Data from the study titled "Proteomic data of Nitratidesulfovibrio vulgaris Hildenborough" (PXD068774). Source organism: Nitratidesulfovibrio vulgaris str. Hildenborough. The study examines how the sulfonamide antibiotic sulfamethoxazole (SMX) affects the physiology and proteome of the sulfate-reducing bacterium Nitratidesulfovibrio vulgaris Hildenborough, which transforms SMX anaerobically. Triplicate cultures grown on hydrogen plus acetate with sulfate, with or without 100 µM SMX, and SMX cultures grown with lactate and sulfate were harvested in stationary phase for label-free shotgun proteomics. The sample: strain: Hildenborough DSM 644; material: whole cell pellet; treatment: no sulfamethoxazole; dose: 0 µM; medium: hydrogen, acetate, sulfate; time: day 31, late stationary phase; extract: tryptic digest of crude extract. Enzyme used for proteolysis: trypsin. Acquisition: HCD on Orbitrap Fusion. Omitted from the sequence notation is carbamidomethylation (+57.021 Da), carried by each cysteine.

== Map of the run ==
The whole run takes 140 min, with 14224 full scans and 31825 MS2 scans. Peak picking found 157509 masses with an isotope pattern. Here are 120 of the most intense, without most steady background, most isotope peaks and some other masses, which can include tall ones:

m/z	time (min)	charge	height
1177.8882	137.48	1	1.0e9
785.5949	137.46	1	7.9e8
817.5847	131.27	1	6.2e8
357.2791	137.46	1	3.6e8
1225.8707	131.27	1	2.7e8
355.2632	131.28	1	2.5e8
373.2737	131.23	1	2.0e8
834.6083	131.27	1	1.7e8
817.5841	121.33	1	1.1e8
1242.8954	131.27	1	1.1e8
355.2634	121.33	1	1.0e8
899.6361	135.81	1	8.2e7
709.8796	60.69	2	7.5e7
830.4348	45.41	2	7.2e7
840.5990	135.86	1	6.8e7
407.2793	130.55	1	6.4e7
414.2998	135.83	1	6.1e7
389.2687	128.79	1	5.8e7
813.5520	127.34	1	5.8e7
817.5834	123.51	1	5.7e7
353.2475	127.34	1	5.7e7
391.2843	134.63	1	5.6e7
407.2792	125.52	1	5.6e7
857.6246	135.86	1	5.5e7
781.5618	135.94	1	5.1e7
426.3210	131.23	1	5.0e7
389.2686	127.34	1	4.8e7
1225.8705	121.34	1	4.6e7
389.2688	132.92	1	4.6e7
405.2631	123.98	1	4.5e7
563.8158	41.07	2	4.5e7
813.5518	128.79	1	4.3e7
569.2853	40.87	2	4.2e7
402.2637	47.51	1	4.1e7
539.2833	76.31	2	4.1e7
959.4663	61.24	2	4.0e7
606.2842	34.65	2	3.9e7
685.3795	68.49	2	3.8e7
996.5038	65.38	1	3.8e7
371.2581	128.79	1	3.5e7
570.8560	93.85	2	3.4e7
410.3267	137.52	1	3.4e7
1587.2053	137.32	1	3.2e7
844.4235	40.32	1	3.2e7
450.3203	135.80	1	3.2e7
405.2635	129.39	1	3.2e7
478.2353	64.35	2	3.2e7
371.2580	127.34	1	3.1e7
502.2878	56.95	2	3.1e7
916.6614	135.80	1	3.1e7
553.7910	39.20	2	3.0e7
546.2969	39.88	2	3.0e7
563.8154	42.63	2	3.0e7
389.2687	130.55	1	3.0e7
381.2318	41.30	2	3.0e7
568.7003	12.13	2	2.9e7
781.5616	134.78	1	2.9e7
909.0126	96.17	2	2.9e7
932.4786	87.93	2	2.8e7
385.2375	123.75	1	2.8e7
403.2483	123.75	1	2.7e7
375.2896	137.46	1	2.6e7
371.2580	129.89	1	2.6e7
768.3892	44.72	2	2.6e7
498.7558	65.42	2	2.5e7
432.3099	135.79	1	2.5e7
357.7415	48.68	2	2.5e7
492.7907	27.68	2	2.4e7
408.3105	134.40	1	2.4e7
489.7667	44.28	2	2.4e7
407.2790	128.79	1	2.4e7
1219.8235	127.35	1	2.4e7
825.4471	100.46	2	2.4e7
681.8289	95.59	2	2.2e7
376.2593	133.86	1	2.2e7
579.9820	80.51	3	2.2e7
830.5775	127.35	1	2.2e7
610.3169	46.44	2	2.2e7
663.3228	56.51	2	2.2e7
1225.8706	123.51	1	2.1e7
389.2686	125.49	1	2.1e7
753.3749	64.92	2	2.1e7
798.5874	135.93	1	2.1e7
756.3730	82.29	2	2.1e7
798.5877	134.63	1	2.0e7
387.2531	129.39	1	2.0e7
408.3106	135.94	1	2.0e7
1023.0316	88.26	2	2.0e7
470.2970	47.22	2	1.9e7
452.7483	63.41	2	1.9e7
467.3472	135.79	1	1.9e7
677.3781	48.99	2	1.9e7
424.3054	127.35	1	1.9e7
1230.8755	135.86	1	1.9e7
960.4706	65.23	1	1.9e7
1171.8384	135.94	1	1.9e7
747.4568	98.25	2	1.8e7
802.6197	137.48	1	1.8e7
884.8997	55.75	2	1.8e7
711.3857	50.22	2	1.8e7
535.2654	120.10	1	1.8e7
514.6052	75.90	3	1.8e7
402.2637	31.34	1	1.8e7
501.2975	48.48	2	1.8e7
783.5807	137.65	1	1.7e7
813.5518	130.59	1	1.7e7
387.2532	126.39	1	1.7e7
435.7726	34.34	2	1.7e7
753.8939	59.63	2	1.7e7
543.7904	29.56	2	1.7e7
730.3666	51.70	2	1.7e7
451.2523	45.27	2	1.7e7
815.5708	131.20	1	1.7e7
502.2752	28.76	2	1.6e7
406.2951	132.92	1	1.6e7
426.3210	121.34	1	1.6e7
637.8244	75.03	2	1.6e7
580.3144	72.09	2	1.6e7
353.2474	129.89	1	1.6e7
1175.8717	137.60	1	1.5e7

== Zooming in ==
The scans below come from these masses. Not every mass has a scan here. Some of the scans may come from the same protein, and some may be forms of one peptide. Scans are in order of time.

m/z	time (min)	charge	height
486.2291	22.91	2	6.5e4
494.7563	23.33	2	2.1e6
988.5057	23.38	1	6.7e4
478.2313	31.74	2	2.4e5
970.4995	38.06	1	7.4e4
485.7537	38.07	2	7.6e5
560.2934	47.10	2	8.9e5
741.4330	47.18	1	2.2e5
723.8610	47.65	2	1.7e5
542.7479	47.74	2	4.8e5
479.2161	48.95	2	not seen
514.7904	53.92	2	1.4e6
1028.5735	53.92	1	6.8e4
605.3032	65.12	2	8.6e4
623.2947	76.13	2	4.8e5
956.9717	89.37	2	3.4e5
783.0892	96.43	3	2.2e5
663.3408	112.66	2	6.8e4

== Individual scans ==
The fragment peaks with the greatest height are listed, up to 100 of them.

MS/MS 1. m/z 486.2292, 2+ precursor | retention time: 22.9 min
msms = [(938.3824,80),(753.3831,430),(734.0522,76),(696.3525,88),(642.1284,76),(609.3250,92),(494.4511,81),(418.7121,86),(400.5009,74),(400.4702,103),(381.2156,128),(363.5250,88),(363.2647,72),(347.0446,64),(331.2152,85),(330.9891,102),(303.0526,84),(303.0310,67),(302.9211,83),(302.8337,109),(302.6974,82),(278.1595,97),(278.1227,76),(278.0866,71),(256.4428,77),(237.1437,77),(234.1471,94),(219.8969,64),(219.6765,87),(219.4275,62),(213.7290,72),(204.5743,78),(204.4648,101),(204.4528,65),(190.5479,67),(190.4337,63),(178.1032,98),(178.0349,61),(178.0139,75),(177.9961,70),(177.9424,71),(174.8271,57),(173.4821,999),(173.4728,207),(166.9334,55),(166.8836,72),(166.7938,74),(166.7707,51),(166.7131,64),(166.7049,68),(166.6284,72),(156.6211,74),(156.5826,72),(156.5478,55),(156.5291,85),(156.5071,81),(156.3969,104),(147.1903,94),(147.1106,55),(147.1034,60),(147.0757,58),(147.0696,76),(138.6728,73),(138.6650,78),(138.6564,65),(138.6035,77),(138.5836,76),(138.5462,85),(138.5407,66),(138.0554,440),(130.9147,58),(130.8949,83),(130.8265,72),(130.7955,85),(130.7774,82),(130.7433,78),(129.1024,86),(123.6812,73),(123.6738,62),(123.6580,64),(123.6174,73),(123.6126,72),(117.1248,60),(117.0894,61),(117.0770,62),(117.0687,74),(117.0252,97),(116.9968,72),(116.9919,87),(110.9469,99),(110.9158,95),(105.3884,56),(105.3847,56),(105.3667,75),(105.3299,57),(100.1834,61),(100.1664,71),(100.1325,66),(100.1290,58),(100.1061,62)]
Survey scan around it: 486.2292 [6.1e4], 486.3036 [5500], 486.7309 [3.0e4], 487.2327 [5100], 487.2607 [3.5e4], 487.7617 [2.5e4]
Candidate: AM[Oxidation]GSVEFSK (0.90)
Interpreted peaks: 129.1024 is y1-H2O+, 147.1106 is y1+, 234.1471 is y2+, 381.2156 is y3+, 609.3250 is y5+, 696.3525 is y6+, 753.3831 is y7+

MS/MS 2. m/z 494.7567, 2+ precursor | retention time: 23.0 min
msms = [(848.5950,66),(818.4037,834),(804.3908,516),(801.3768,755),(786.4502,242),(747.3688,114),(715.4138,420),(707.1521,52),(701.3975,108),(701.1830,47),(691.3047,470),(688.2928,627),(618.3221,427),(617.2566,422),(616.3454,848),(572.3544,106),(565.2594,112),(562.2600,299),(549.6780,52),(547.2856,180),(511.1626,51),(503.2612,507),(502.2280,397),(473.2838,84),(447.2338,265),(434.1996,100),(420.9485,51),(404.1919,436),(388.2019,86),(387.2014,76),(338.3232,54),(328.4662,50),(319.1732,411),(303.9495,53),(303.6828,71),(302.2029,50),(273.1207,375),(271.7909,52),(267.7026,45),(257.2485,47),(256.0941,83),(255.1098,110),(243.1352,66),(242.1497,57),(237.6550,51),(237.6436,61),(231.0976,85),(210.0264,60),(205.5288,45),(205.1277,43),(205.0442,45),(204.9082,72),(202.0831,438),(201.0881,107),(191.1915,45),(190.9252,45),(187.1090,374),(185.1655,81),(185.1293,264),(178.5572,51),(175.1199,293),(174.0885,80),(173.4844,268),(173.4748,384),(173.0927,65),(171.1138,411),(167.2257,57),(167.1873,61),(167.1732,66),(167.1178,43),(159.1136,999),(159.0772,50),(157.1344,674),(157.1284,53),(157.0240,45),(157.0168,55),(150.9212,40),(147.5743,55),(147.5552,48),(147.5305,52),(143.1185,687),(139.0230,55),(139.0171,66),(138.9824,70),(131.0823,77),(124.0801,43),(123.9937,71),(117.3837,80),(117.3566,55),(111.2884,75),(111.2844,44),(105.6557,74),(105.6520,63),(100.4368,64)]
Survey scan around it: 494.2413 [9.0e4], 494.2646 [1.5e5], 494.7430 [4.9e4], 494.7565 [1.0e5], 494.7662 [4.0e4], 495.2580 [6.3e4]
Candidate: AVAEALDSGR (0.99)
Interpreted peaks: 143.1185 is a2+, 171.1138 is b2+, 175.1199 is y1+, 242.1497 is b3+, 319.1732 is y3+, 434.1996 is y4+, 547.2856 is y5+, 618.3221 is y6+, 747.3688 is y7+, 801.3768 is y8-NH3+, 818.4037 is y8+
Looks chimeric with: NSAVIVGGDR/2 at m/z 494.26, with 202.0831 is b2+, 273.1207 is b3+, 404.1919 is y4+, 503.2612 is y5+, 616.3454 is y6+, 715.4138 is y7+, 786.4502 is y8+

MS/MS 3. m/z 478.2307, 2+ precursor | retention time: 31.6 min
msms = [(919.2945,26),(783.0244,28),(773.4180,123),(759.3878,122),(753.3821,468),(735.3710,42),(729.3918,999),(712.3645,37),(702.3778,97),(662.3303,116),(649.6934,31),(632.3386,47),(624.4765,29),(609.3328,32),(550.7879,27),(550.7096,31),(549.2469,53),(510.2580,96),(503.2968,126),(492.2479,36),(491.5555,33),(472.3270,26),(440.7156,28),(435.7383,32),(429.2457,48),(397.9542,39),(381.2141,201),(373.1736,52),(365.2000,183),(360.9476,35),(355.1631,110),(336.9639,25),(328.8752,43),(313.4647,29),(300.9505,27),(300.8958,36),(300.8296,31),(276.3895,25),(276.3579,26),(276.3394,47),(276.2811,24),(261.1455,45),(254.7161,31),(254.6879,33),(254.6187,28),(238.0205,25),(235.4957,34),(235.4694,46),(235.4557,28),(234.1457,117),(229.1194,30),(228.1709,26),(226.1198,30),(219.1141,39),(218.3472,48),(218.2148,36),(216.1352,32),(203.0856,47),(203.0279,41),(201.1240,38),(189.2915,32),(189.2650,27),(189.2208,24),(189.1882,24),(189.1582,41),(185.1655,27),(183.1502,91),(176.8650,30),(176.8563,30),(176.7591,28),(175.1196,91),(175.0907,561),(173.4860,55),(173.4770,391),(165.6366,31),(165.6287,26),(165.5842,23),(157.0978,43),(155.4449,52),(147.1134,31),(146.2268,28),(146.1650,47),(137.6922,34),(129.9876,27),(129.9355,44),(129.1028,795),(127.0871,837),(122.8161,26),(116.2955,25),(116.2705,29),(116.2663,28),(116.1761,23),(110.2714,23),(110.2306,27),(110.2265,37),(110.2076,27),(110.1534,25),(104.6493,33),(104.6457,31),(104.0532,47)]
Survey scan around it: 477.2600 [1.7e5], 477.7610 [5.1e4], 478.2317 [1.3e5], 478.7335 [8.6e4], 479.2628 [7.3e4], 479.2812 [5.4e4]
Relative to scan 1, the neutral mass is about 16.00 Da lighter. Shared peaks include that scan's y1+, y2+, y3+, y5+ and y7+.
Candidate: AMGSVEFSK (0.99)
Interpreted peaks: 104.0532 is imm M, 129.1028 is y1-H2O+, 147.1134 is y1+, 175.0907 is a2+, 203.0856 is b2+, 216.1352 is y2-H2O+, 234.1457 is y2+, 373.1736 is internal-GSVE, 381.2141 is y3+, 492.2479 is y4-H2O+, 510.2580 is y4+, 609.3328 is y5+, 735.3710 is y7-H2O+, 753.3821 is y7+

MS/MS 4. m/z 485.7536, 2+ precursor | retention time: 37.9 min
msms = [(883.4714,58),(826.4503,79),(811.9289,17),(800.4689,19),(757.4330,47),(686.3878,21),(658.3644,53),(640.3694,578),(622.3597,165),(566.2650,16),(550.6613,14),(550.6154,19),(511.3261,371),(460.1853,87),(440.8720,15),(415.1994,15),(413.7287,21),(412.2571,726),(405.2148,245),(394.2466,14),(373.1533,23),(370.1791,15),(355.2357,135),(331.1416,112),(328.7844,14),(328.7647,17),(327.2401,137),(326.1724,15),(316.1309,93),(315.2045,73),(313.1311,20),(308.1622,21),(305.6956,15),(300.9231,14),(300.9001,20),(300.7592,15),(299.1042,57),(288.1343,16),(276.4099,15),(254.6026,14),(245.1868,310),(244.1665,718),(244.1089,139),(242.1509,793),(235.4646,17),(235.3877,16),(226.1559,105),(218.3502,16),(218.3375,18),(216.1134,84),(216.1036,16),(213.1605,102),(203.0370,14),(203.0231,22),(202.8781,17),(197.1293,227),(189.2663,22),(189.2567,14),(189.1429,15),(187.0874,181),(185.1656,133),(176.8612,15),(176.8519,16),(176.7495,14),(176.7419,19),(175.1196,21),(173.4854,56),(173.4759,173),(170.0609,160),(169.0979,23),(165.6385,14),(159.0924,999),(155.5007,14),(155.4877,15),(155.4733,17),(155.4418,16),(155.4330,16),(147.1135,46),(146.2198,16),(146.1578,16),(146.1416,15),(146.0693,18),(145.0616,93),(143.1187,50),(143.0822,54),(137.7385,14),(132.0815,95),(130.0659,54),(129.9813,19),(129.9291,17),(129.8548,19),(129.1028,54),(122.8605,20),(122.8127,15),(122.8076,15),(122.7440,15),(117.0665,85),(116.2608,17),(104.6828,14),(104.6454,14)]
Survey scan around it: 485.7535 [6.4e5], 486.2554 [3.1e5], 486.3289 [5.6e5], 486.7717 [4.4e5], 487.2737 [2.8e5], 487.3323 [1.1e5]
Candidate: SGWEVPAPK (0.99)
Interpreted peaks: 117.0665 is a2+, 129.1028 is y1-H2O+, 145.0616 is b2+, 147.1135 is y1+, 159.0924 is imm W, 169.0979 is internal-PA, 197.1293 is internal-VP, 216.1134 is internal-GW-CO, 226.1559 is y2-H2O+, 244.1089 is internal-GW, 244.1665 is y2+, 288.1343 is internal-WE-CO, 308.1622 is internal-EVP-H2O, 313.1311 is b3-H2O+, 315.2045 is y3+, 316.1309 is internal-WE, 326.1724 is internal-EVP, 331.1416 is b3+, 373.1533 is internal-GWE, 394.2466 is y4-H2O+, 405.2148 is y7-NH3++, 412.2571 is y4+, 413.7287 is y7++, 415.1994 is internal-WEV, 460.1853 is b4+, 511.3261 is y5+, 622.3597 is y6-H2O+, 640.3694 is y6+, 826.4503 is y7+, 883.4714 is y8+

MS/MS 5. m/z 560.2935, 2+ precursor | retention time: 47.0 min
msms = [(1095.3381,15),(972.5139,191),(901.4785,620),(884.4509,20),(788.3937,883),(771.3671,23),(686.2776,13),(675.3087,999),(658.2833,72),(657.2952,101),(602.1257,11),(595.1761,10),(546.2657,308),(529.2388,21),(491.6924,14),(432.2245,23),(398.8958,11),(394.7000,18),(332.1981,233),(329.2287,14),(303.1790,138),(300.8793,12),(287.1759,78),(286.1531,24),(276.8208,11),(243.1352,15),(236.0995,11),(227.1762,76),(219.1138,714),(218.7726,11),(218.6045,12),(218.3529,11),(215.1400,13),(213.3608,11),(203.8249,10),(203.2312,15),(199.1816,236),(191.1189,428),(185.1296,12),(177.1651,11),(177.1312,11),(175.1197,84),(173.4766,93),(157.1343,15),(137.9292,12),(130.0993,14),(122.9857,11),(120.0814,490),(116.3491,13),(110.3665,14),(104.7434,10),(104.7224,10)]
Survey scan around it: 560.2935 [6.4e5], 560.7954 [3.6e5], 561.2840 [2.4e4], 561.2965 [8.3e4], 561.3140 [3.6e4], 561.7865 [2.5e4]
Candidate: FALIENEQR (0.99)
Interpreted peaks: 120.0814 is imm F, 157.1343 is internal-AL-CO, 175.1197 is y1+, 185.1296 is internal-AL, 191.1189 is a2+, 199.1816 is internal-LI-CO, 215.1400 is internal-IE-CO, 219.1138 is b2+, 227.1762 is internal-LI, 243.1352 is internal-IE, 286.1531 is y2-NH3+, 303.1790 is y2+, 332.1981 is b3+, 394.7000 is y6++, 432.2245 is y3+, 529.2388 is y4-NH3+, 546.2657 is y4+, 657.2952 is y5-H2O+, 658.2833 is y5-NH3+, 675.3087 is y5+, 771.3671 is y6-NH3+, 788.3937 is y6+, 884.4509 is y7-NH3+, 901.4785 is y7+, 972.5139 is y8+

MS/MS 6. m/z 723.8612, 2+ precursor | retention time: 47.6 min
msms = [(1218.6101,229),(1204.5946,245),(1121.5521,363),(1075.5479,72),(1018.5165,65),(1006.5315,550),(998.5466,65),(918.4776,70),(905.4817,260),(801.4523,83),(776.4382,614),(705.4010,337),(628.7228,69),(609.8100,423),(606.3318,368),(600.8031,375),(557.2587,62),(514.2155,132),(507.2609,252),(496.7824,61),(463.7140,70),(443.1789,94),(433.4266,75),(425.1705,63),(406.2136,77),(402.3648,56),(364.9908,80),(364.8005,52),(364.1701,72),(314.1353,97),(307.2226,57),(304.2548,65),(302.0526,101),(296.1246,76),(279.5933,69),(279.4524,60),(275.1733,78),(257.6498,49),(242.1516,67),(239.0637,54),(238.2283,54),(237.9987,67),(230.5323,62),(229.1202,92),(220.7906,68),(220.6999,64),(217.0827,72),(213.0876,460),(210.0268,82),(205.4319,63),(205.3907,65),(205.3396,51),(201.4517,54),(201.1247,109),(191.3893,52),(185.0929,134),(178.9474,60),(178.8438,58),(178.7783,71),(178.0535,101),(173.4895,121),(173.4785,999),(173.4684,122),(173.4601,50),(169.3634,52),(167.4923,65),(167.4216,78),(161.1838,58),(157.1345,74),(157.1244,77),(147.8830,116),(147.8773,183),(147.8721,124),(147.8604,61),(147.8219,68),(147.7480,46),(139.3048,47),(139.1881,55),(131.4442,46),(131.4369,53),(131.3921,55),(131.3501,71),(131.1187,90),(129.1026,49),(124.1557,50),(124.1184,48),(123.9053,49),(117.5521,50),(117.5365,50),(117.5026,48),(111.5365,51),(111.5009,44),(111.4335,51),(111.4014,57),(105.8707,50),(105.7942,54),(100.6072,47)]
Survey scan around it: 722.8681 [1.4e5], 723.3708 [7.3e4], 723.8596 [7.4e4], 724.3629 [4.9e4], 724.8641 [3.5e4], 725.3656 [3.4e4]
Candidate: LDPDTEAVVTMGAK (0.99)
Interpreted peaks: 129.1026 is y1-H2O+, 201.1247 is a2+, 229.1202 is b2+, 275.1733 is y3+, 296.1246 is internal-PDT-H2O, 314.1353 is internal-PDT, 406.2136 is y4+, 443.1789 is internal-PDTE, 507.2609 is y5+, 514.2155 is internal-PDTEA, 600.8031 is y12-H2O++, 606.3318 is y6+, 609.8100 is y12++, 705.4010 is y7+, 776.4382 is y8+, 905.4817 is y9+, 1006.5315 is y10+, 1121.5521 is y11+, 1218.6101 is y12+

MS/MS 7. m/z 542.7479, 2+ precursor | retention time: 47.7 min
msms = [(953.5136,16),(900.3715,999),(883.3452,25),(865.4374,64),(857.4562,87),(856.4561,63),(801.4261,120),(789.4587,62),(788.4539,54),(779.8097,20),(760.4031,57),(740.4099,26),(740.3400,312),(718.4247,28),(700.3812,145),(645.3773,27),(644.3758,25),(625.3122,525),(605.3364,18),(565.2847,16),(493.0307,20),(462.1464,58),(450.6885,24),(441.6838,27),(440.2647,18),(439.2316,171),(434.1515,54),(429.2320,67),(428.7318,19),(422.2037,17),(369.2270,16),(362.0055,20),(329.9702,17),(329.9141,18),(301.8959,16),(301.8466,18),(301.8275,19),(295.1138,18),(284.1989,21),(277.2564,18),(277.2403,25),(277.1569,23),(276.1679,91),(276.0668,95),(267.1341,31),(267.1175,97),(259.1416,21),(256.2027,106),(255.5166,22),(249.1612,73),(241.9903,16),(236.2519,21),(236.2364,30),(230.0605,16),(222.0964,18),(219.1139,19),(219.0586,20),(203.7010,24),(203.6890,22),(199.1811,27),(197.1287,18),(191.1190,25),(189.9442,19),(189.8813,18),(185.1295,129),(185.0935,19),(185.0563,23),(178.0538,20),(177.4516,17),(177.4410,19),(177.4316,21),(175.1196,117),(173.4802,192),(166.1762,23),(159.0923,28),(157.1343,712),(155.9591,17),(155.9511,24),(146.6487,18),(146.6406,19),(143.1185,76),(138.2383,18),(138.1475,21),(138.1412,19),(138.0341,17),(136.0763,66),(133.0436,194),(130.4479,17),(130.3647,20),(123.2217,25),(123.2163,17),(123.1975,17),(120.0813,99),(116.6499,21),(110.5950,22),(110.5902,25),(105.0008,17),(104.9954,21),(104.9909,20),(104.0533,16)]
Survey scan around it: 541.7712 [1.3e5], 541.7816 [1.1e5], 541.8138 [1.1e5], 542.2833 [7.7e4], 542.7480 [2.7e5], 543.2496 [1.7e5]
Candidate: AICDWYTR (0.99)
Interpreted peaks: 133.0436 is imm C(cam), 136.0763 is imm Y, 157.1343 is a2+, 159.0923 is imm W, 175.1196 is y1+, 185.1295 is b2+, 259.1416 is y2-NH3+, 276.0668 is internal-CD, 276.1679 is y2+, 422.2037 is y3-NH3+, 439.2316 is y3+, 441.6838 is y6-H2O++, 450.6885 is y6++, 462.1464 is internal-CDW, 625.3122 is y4+, 740.3400 is y5+, 883.3452 is y6-NH3+, 900.3715 is y6+

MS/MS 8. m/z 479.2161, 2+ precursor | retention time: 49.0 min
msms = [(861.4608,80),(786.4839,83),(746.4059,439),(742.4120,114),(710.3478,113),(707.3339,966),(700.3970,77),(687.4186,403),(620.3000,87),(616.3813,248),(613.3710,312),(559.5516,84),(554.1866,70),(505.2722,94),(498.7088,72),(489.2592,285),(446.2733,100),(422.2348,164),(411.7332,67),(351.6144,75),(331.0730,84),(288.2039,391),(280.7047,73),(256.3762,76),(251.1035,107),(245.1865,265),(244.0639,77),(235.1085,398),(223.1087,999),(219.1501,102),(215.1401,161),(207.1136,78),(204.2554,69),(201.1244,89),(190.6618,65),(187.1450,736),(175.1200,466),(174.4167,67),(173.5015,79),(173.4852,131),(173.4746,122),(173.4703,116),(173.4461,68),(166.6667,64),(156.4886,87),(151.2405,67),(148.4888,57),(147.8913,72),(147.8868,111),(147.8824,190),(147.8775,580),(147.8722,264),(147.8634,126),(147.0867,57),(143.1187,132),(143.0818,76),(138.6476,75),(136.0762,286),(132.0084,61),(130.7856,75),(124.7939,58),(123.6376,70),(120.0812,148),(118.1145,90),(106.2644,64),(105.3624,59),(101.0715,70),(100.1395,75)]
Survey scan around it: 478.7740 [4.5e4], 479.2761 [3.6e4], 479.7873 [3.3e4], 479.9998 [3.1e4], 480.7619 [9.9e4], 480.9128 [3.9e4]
Candidate: SYSMAGWR (0.95)
Interpreted peaks: 136.0762 is imm Y, 175.1200 is y1+, 223.1087 is a2+, 251.1035 is b2+, 489.2592 is y4+, 620.3000 is y5+, 707.3339 is y6+
Looks chimeric with: ATVAGLASLR/2 at m/z 479.79, with 288.2039 is y2+, 446.2733 is y4+, 616.3813 is y6+, 687.4186 is y7+, 786.4839 is y8+

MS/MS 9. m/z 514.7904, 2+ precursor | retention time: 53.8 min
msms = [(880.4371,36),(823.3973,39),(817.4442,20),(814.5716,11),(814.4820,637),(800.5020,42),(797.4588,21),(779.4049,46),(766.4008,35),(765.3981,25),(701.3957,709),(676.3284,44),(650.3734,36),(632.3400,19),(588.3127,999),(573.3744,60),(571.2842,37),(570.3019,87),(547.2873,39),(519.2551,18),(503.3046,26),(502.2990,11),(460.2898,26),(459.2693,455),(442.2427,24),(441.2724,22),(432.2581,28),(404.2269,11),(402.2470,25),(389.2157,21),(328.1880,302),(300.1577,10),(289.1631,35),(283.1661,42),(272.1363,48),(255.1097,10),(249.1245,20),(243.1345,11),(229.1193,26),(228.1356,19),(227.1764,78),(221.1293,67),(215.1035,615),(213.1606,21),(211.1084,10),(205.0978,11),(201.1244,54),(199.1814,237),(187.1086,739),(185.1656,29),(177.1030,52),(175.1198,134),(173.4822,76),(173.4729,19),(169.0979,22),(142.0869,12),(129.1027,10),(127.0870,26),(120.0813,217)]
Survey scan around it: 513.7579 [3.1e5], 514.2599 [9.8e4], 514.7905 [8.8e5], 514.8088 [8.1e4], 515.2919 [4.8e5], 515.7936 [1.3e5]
Candidate: DVLIEGLNR (0.99)
Interpreted peaks: 175.1198 is y1+, 185.1656 is internal-VL-CO, 187.1086 is a2+, 199.1814 is internal-LI-CO, 213.1606 is internal-VL, 215.1035 is b2+, 227.1764 is internal-LI, 228.1356 is internal-LN, 243.1345 is internal-IE, 272.1363 is y2-NH3+, 289.1631 is y2+, 300.1577 is internal-IEG, 328.1880 is b3+, 402.2470 is y3+, 441.2724 is b4+, 442.2427 is y4-NH3+, 459.2693 is y4+, 570.3019 is y5-H2O+, 571.2842 is y5-NH3+, 588.3127 is y5+, 701.3957 is y6+, 797.4588 is y7-NH3+, 814.4820 is y7+

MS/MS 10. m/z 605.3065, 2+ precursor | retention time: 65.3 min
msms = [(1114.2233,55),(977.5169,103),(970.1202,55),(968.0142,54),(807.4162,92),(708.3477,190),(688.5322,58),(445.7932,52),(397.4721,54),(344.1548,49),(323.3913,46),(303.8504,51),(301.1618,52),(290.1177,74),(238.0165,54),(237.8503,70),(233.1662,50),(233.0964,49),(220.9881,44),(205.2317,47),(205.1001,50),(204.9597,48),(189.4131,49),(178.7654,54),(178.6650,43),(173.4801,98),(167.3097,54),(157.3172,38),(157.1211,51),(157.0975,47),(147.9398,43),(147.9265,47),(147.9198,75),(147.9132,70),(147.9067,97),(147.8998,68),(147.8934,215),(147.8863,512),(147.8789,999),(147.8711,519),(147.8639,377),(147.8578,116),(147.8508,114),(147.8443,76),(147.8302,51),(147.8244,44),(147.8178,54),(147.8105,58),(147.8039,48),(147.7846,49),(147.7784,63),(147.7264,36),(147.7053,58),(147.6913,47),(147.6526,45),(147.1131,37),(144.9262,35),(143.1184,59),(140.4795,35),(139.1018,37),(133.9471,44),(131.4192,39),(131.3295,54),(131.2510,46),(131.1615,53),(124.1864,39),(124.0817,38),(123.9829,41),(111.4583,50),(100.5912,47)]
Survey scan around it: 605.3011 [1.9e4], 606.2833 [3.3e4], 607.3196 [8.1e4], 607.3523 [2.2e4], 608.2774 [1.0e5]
Candidate: TMGIVGFGNTGR (0.90)
Interpreted peaks: 205.1001 is a2+, 233.0964 is b2+, 290.1177 is b3+, 708.3477 is y7+, 807.4162 is y8+, 977.5169 is y10+

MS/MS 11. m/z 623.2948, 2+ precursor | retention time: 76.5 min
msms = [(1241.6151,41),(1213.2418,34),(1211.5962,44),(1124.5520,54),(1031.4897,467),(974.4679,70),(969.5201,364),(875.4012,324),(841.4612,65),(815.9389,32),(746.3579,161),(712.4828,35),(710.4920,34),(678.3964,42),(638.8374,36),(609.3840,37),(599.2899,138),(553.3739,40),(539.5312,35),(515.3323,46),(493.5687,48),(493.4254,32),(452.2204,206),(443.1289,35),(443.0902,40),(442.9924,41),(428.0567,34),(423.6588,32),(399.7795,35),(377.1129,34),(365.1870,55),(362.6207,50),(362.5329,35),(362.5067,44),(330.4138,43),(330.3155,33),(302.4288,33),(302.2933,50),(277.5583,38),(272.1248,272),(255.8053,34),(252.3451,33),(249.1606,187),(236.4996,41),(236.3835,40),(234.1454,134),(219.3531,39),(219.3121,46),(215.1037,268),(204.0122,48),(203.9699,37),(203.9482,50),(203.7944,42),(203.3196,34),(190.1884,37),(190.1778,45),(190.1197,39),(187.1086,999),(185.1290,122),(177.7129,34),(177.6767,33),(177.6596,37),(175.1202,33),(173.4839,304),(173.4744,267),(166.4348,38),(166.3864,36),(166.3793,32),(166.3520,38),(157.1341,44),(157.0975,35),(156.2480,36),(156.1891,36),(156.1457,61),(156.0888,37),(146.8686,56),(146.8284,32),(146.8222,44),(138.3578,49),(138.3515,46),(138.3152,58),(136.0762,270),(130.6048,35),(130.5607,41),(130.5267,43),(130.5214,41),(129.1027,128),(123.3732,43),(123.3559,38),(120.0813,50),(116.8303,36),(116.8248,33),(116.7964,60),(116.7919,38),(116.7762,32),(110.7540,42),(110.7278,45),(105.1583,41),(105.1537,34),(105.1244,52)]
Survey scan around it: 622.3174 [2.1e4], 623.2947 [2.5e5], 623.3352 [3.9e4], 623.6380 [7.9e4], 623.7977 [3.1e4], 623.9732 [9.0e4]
Candidate: DVGVEFFSMSK (0.99)
Interpreted peaks: 120.0813 is imm F, 129.1027 is y1-H2O+, 187.1086 is a2+, 215.1037 is b2+, 234.1454 is y2+, 272.1248 is b3+, 365.1870 is y3+, 452.2204 is y4+, 599.2899 is y5+, 746.3579 is y6+, 875.4012 is y7+, 974.4679 is y8+, 1031.4897 is y9+
Looks chimeric with: YIGAYYAVLGR/2 at m/z 623.34, with 175.1202 is y1+, 515.3323 is y5+, 678.3964 is y6+, 841.4612 is y7+, 969.5201 is y9+

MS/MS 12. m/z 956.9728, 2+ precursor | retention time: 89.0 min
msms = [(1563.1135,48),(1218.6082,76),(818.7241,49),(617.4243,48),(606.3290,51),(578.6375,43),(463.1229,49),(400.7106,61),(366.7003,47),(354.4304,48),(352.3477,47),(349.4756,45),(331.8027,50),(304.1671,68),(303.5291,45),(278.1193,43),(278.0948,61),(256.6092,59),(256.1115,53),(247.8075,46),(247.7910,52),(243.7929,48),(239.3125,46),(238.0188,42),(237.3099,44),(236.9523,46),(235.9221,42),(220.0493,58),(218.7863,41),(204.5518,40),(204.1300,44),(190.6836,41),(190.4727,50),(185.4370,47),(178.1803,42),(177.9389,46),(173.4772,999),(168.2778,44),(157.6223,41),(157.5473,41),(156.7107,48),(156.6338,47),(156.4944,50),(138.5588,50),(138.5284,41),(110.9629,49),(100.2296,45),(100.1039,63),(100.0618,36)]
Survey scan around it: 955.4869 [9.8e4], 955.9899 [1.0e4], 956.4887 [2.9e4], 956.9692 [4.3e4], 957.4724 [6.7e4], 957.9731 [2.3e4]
Candidate: FGVYLDPDTEAVVTMGAK (0.60)
Interpreted peaks: 304.1671 is b3+, 606.3290 is y6+, 1218.6082 is y12+

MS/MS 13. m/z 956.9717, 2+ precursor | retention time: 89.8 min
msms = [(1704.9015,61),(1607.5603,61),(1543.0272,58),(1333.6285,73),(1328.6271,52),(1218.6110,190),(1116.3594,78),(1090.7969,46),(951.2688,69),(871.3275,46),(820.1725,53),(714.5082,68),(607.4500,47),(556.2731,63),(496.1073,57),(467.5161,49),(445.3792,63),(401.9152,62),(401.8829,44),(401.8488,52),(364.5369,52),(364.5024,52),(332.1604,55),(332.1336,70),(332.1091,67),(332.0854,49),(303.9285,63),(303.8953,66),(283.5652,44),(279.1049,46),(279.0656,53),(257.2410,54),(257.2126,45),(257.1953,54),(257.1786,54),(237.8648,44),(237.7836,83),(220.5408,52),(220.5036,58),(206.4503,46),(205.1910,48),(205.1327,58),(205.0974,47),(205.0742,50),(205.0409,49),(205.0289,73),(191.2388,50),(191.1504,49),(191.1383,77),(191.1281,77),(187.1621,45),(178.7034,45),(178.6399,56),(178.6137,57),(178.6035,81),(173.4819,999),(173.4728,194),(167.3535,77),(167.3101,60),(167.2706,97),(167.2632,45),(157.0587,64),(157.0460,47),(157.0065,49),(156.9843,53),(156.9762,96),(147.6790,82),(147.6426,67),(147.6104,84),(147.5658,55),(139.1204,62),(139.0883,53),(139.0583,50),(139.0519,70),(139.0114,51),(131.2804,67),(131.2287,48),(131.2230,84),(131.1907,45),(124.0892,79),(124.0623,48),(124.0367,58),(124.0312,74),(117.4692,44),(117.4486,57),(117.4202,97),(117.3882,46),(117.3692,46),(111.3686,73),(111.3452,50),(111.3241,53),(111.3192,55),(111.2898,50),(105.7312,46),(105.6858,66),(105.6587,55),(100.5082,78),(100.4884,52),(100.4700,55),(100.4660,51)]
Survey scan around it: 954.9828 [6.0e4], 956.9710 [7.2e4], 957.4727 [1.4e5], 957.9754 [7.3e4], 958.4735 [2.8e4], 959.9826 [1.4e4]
Candidate: FGVYLDPDTEAVVTMGAK (0.60)
Interpreted peaks: 205.0974 is b2+, 1218.6110 is y12+, 1333.6285 is y13+

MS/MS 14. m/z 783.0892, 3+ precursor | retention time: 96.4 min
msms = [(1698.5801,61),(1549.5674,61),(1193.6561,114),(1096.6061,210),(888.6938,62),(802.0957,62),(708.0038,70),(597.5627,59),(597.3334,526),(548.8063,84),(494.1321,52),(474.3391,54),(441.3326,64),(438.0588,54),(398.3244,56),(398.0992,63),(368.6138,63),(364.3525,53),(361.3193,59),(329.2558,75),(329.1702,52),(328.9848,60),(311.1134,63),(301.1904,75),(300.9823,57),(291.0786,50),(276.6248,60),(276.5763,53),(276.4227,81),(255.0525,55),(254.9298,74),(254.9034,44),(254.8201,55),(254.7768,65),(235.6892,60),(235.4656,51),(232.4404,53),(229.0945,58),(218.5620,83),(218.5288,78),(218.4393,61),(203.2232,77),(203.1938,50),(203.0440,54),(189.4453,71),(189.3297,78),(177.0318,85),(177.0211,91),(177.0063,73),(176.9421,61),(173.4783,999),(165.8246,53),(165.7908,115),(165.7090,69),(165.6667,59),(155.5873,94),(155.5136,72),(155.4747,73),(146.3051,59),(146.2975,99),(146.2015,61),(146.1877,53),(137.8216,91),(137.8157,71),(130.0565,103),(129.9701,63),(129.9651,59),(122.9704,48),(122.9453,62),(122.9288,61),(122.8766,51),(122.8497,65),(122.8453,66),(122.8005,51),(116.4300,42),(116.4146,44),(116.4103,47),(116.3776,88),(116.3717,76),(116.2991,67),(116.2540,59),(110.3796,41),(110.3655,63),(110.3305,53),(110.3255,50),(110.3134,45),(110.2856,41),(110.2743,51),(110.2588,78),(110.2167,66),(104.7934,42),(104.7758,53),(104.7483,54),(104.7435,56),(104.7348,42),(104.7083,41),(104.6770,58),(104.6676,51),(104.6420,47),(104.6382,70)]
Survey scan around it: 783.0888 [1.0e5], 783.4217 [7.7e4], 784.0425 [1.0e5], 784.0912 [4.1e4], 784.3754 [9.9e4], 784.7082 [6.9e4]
Candidate: LAGAGLDVLSQEPPAADNPLLSAK (0.60)
Interpreted peaks: 548.8063 is y11++, 597.3334 is y12++, 1096.6061 is y11+, 1193.6561 is y12+

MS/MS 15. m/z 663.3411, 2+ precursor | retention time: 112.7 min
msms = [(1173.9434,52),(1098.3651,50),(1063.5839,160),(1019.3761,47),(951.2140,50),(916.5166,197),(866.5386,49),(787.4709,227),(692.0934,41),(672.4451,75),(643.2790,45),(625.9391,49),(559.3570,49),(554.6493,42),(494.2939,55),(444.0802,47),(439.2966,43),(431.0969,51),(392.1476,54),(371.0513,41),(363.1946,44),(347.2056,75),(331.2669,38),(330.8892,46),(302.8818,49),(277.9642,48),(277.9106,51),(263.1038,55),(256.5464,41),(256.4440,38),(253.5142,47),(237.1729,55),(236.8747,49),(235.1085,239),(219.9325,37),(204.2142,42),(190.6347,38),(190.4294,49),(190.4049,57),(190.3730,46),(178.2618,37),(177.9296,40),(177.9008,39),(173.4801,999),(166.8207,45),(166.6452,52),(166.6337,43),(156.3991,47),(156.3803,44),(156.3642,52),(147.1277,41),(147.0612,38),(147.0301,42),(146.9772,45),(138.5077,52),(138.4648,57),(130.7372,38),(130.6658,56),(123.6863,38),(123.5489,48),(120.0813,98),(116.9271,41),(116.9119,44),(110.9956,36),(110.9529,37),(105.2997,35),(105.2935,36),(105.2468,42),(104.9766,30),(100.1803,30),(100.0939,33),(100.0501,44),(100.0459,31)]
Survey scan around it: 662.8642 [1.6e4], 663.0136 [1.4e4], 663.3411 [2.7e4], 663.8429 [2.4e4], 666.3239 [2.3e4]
Candidate: DFFEDLLVATR (0.99)
Interpreted peaks: 120.0813 is imm F, 235.1085 is a2+, 263.1038 is b2+, 347.2056 is y3+, 392.1476 is internal-FED, 559.3570 is y5+, 672.4451 is y6+, 787.4709 is y7+, 916.5166 is y8+, 1063.5839 is y9+

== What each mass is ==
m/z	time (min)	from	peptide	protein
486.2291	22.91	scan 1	AM[Oxidation]GSVEFSK	Aminotransferase (Q72DN8)
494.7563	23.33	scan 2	AVAEALDSGR	D-isomer specific 2-hydroxyacid dehydrogenase family protein (Q72C72)
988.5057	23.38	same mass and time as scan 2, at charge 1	AVAEALDSGR	D-isomer specific 2-hydroxyacid dehydrogenase family protein (Q72C72)
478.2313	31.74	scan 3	AMGSVEFSK	Aminotransferase (Q72DN8)
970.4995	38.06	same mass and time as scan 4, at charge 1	SGWEVPAPK	Aminotransferase (Q72DN8)
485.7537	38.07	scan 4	SGWEVPAPK	Aminotransferase (Q72DN8)
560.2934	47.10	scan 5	FALIENEQR	Aminotransferase (Q72DN8)
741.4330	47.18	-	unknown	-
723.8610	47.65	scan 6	LDPDTEAVVTMGAK	Aminotransferase (Q72DN8)
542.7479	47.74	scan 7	AICDWYTR	Aminotransferase (Q72DN8)
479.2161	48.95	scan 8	SYSMAGWR	Aminotransferase (Q72DN8)
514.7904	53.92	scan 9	DVLIEGLNR	Aminotransferase (Q72DN8)
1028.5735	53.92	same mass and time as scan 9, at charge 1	DVLIEGLNR	Aminotransferase (Q72DN8)
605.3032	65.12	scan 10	TMGIVGFGNTGR	D-isomer specific 2-hydroxyacid dehydrogenase family protein (Q72C72)
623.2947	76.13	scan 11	DVGVEFFSMSK	Aminotransferase (Q72DN8)
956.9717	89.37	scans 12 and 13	FGVYLDPDTEAVVTMGAK (uncertain)	Aminotransferase (Q72DN8), if the peptide is right
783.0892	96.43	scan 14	LAGAGLDVLSQEPPAADNPLLSAK (uncertain)	D-isomer specific 2-hydroxyacid dehydrogenase family protein (Q72C72), if the peptide is right
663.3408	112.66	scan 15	DFFEDLLVATR	Aminotransferase (Q72DN8)

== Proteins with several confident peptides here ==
- Scans 1, 3, 4, 5, 6, 7, 8, 9, 11 and 15: 9 peptides of Aminotransferase (DVU_0891, Q72DN8). These scans cover residues 78-85, 91-104, 152-162, 230-248, 304-321, 336-344 and 370-378 of its 397 residues. Scans 12 and 13 may belong here too.
- Scans 2 and 10: 2 peptides of D-isomer specific 2-hydroxyacid dehydrogenase family protein (DVU_1412, Q72C72). These scans cover residues 149-160 and 245-254 of its 326 residues. Scan 14 may belong here too.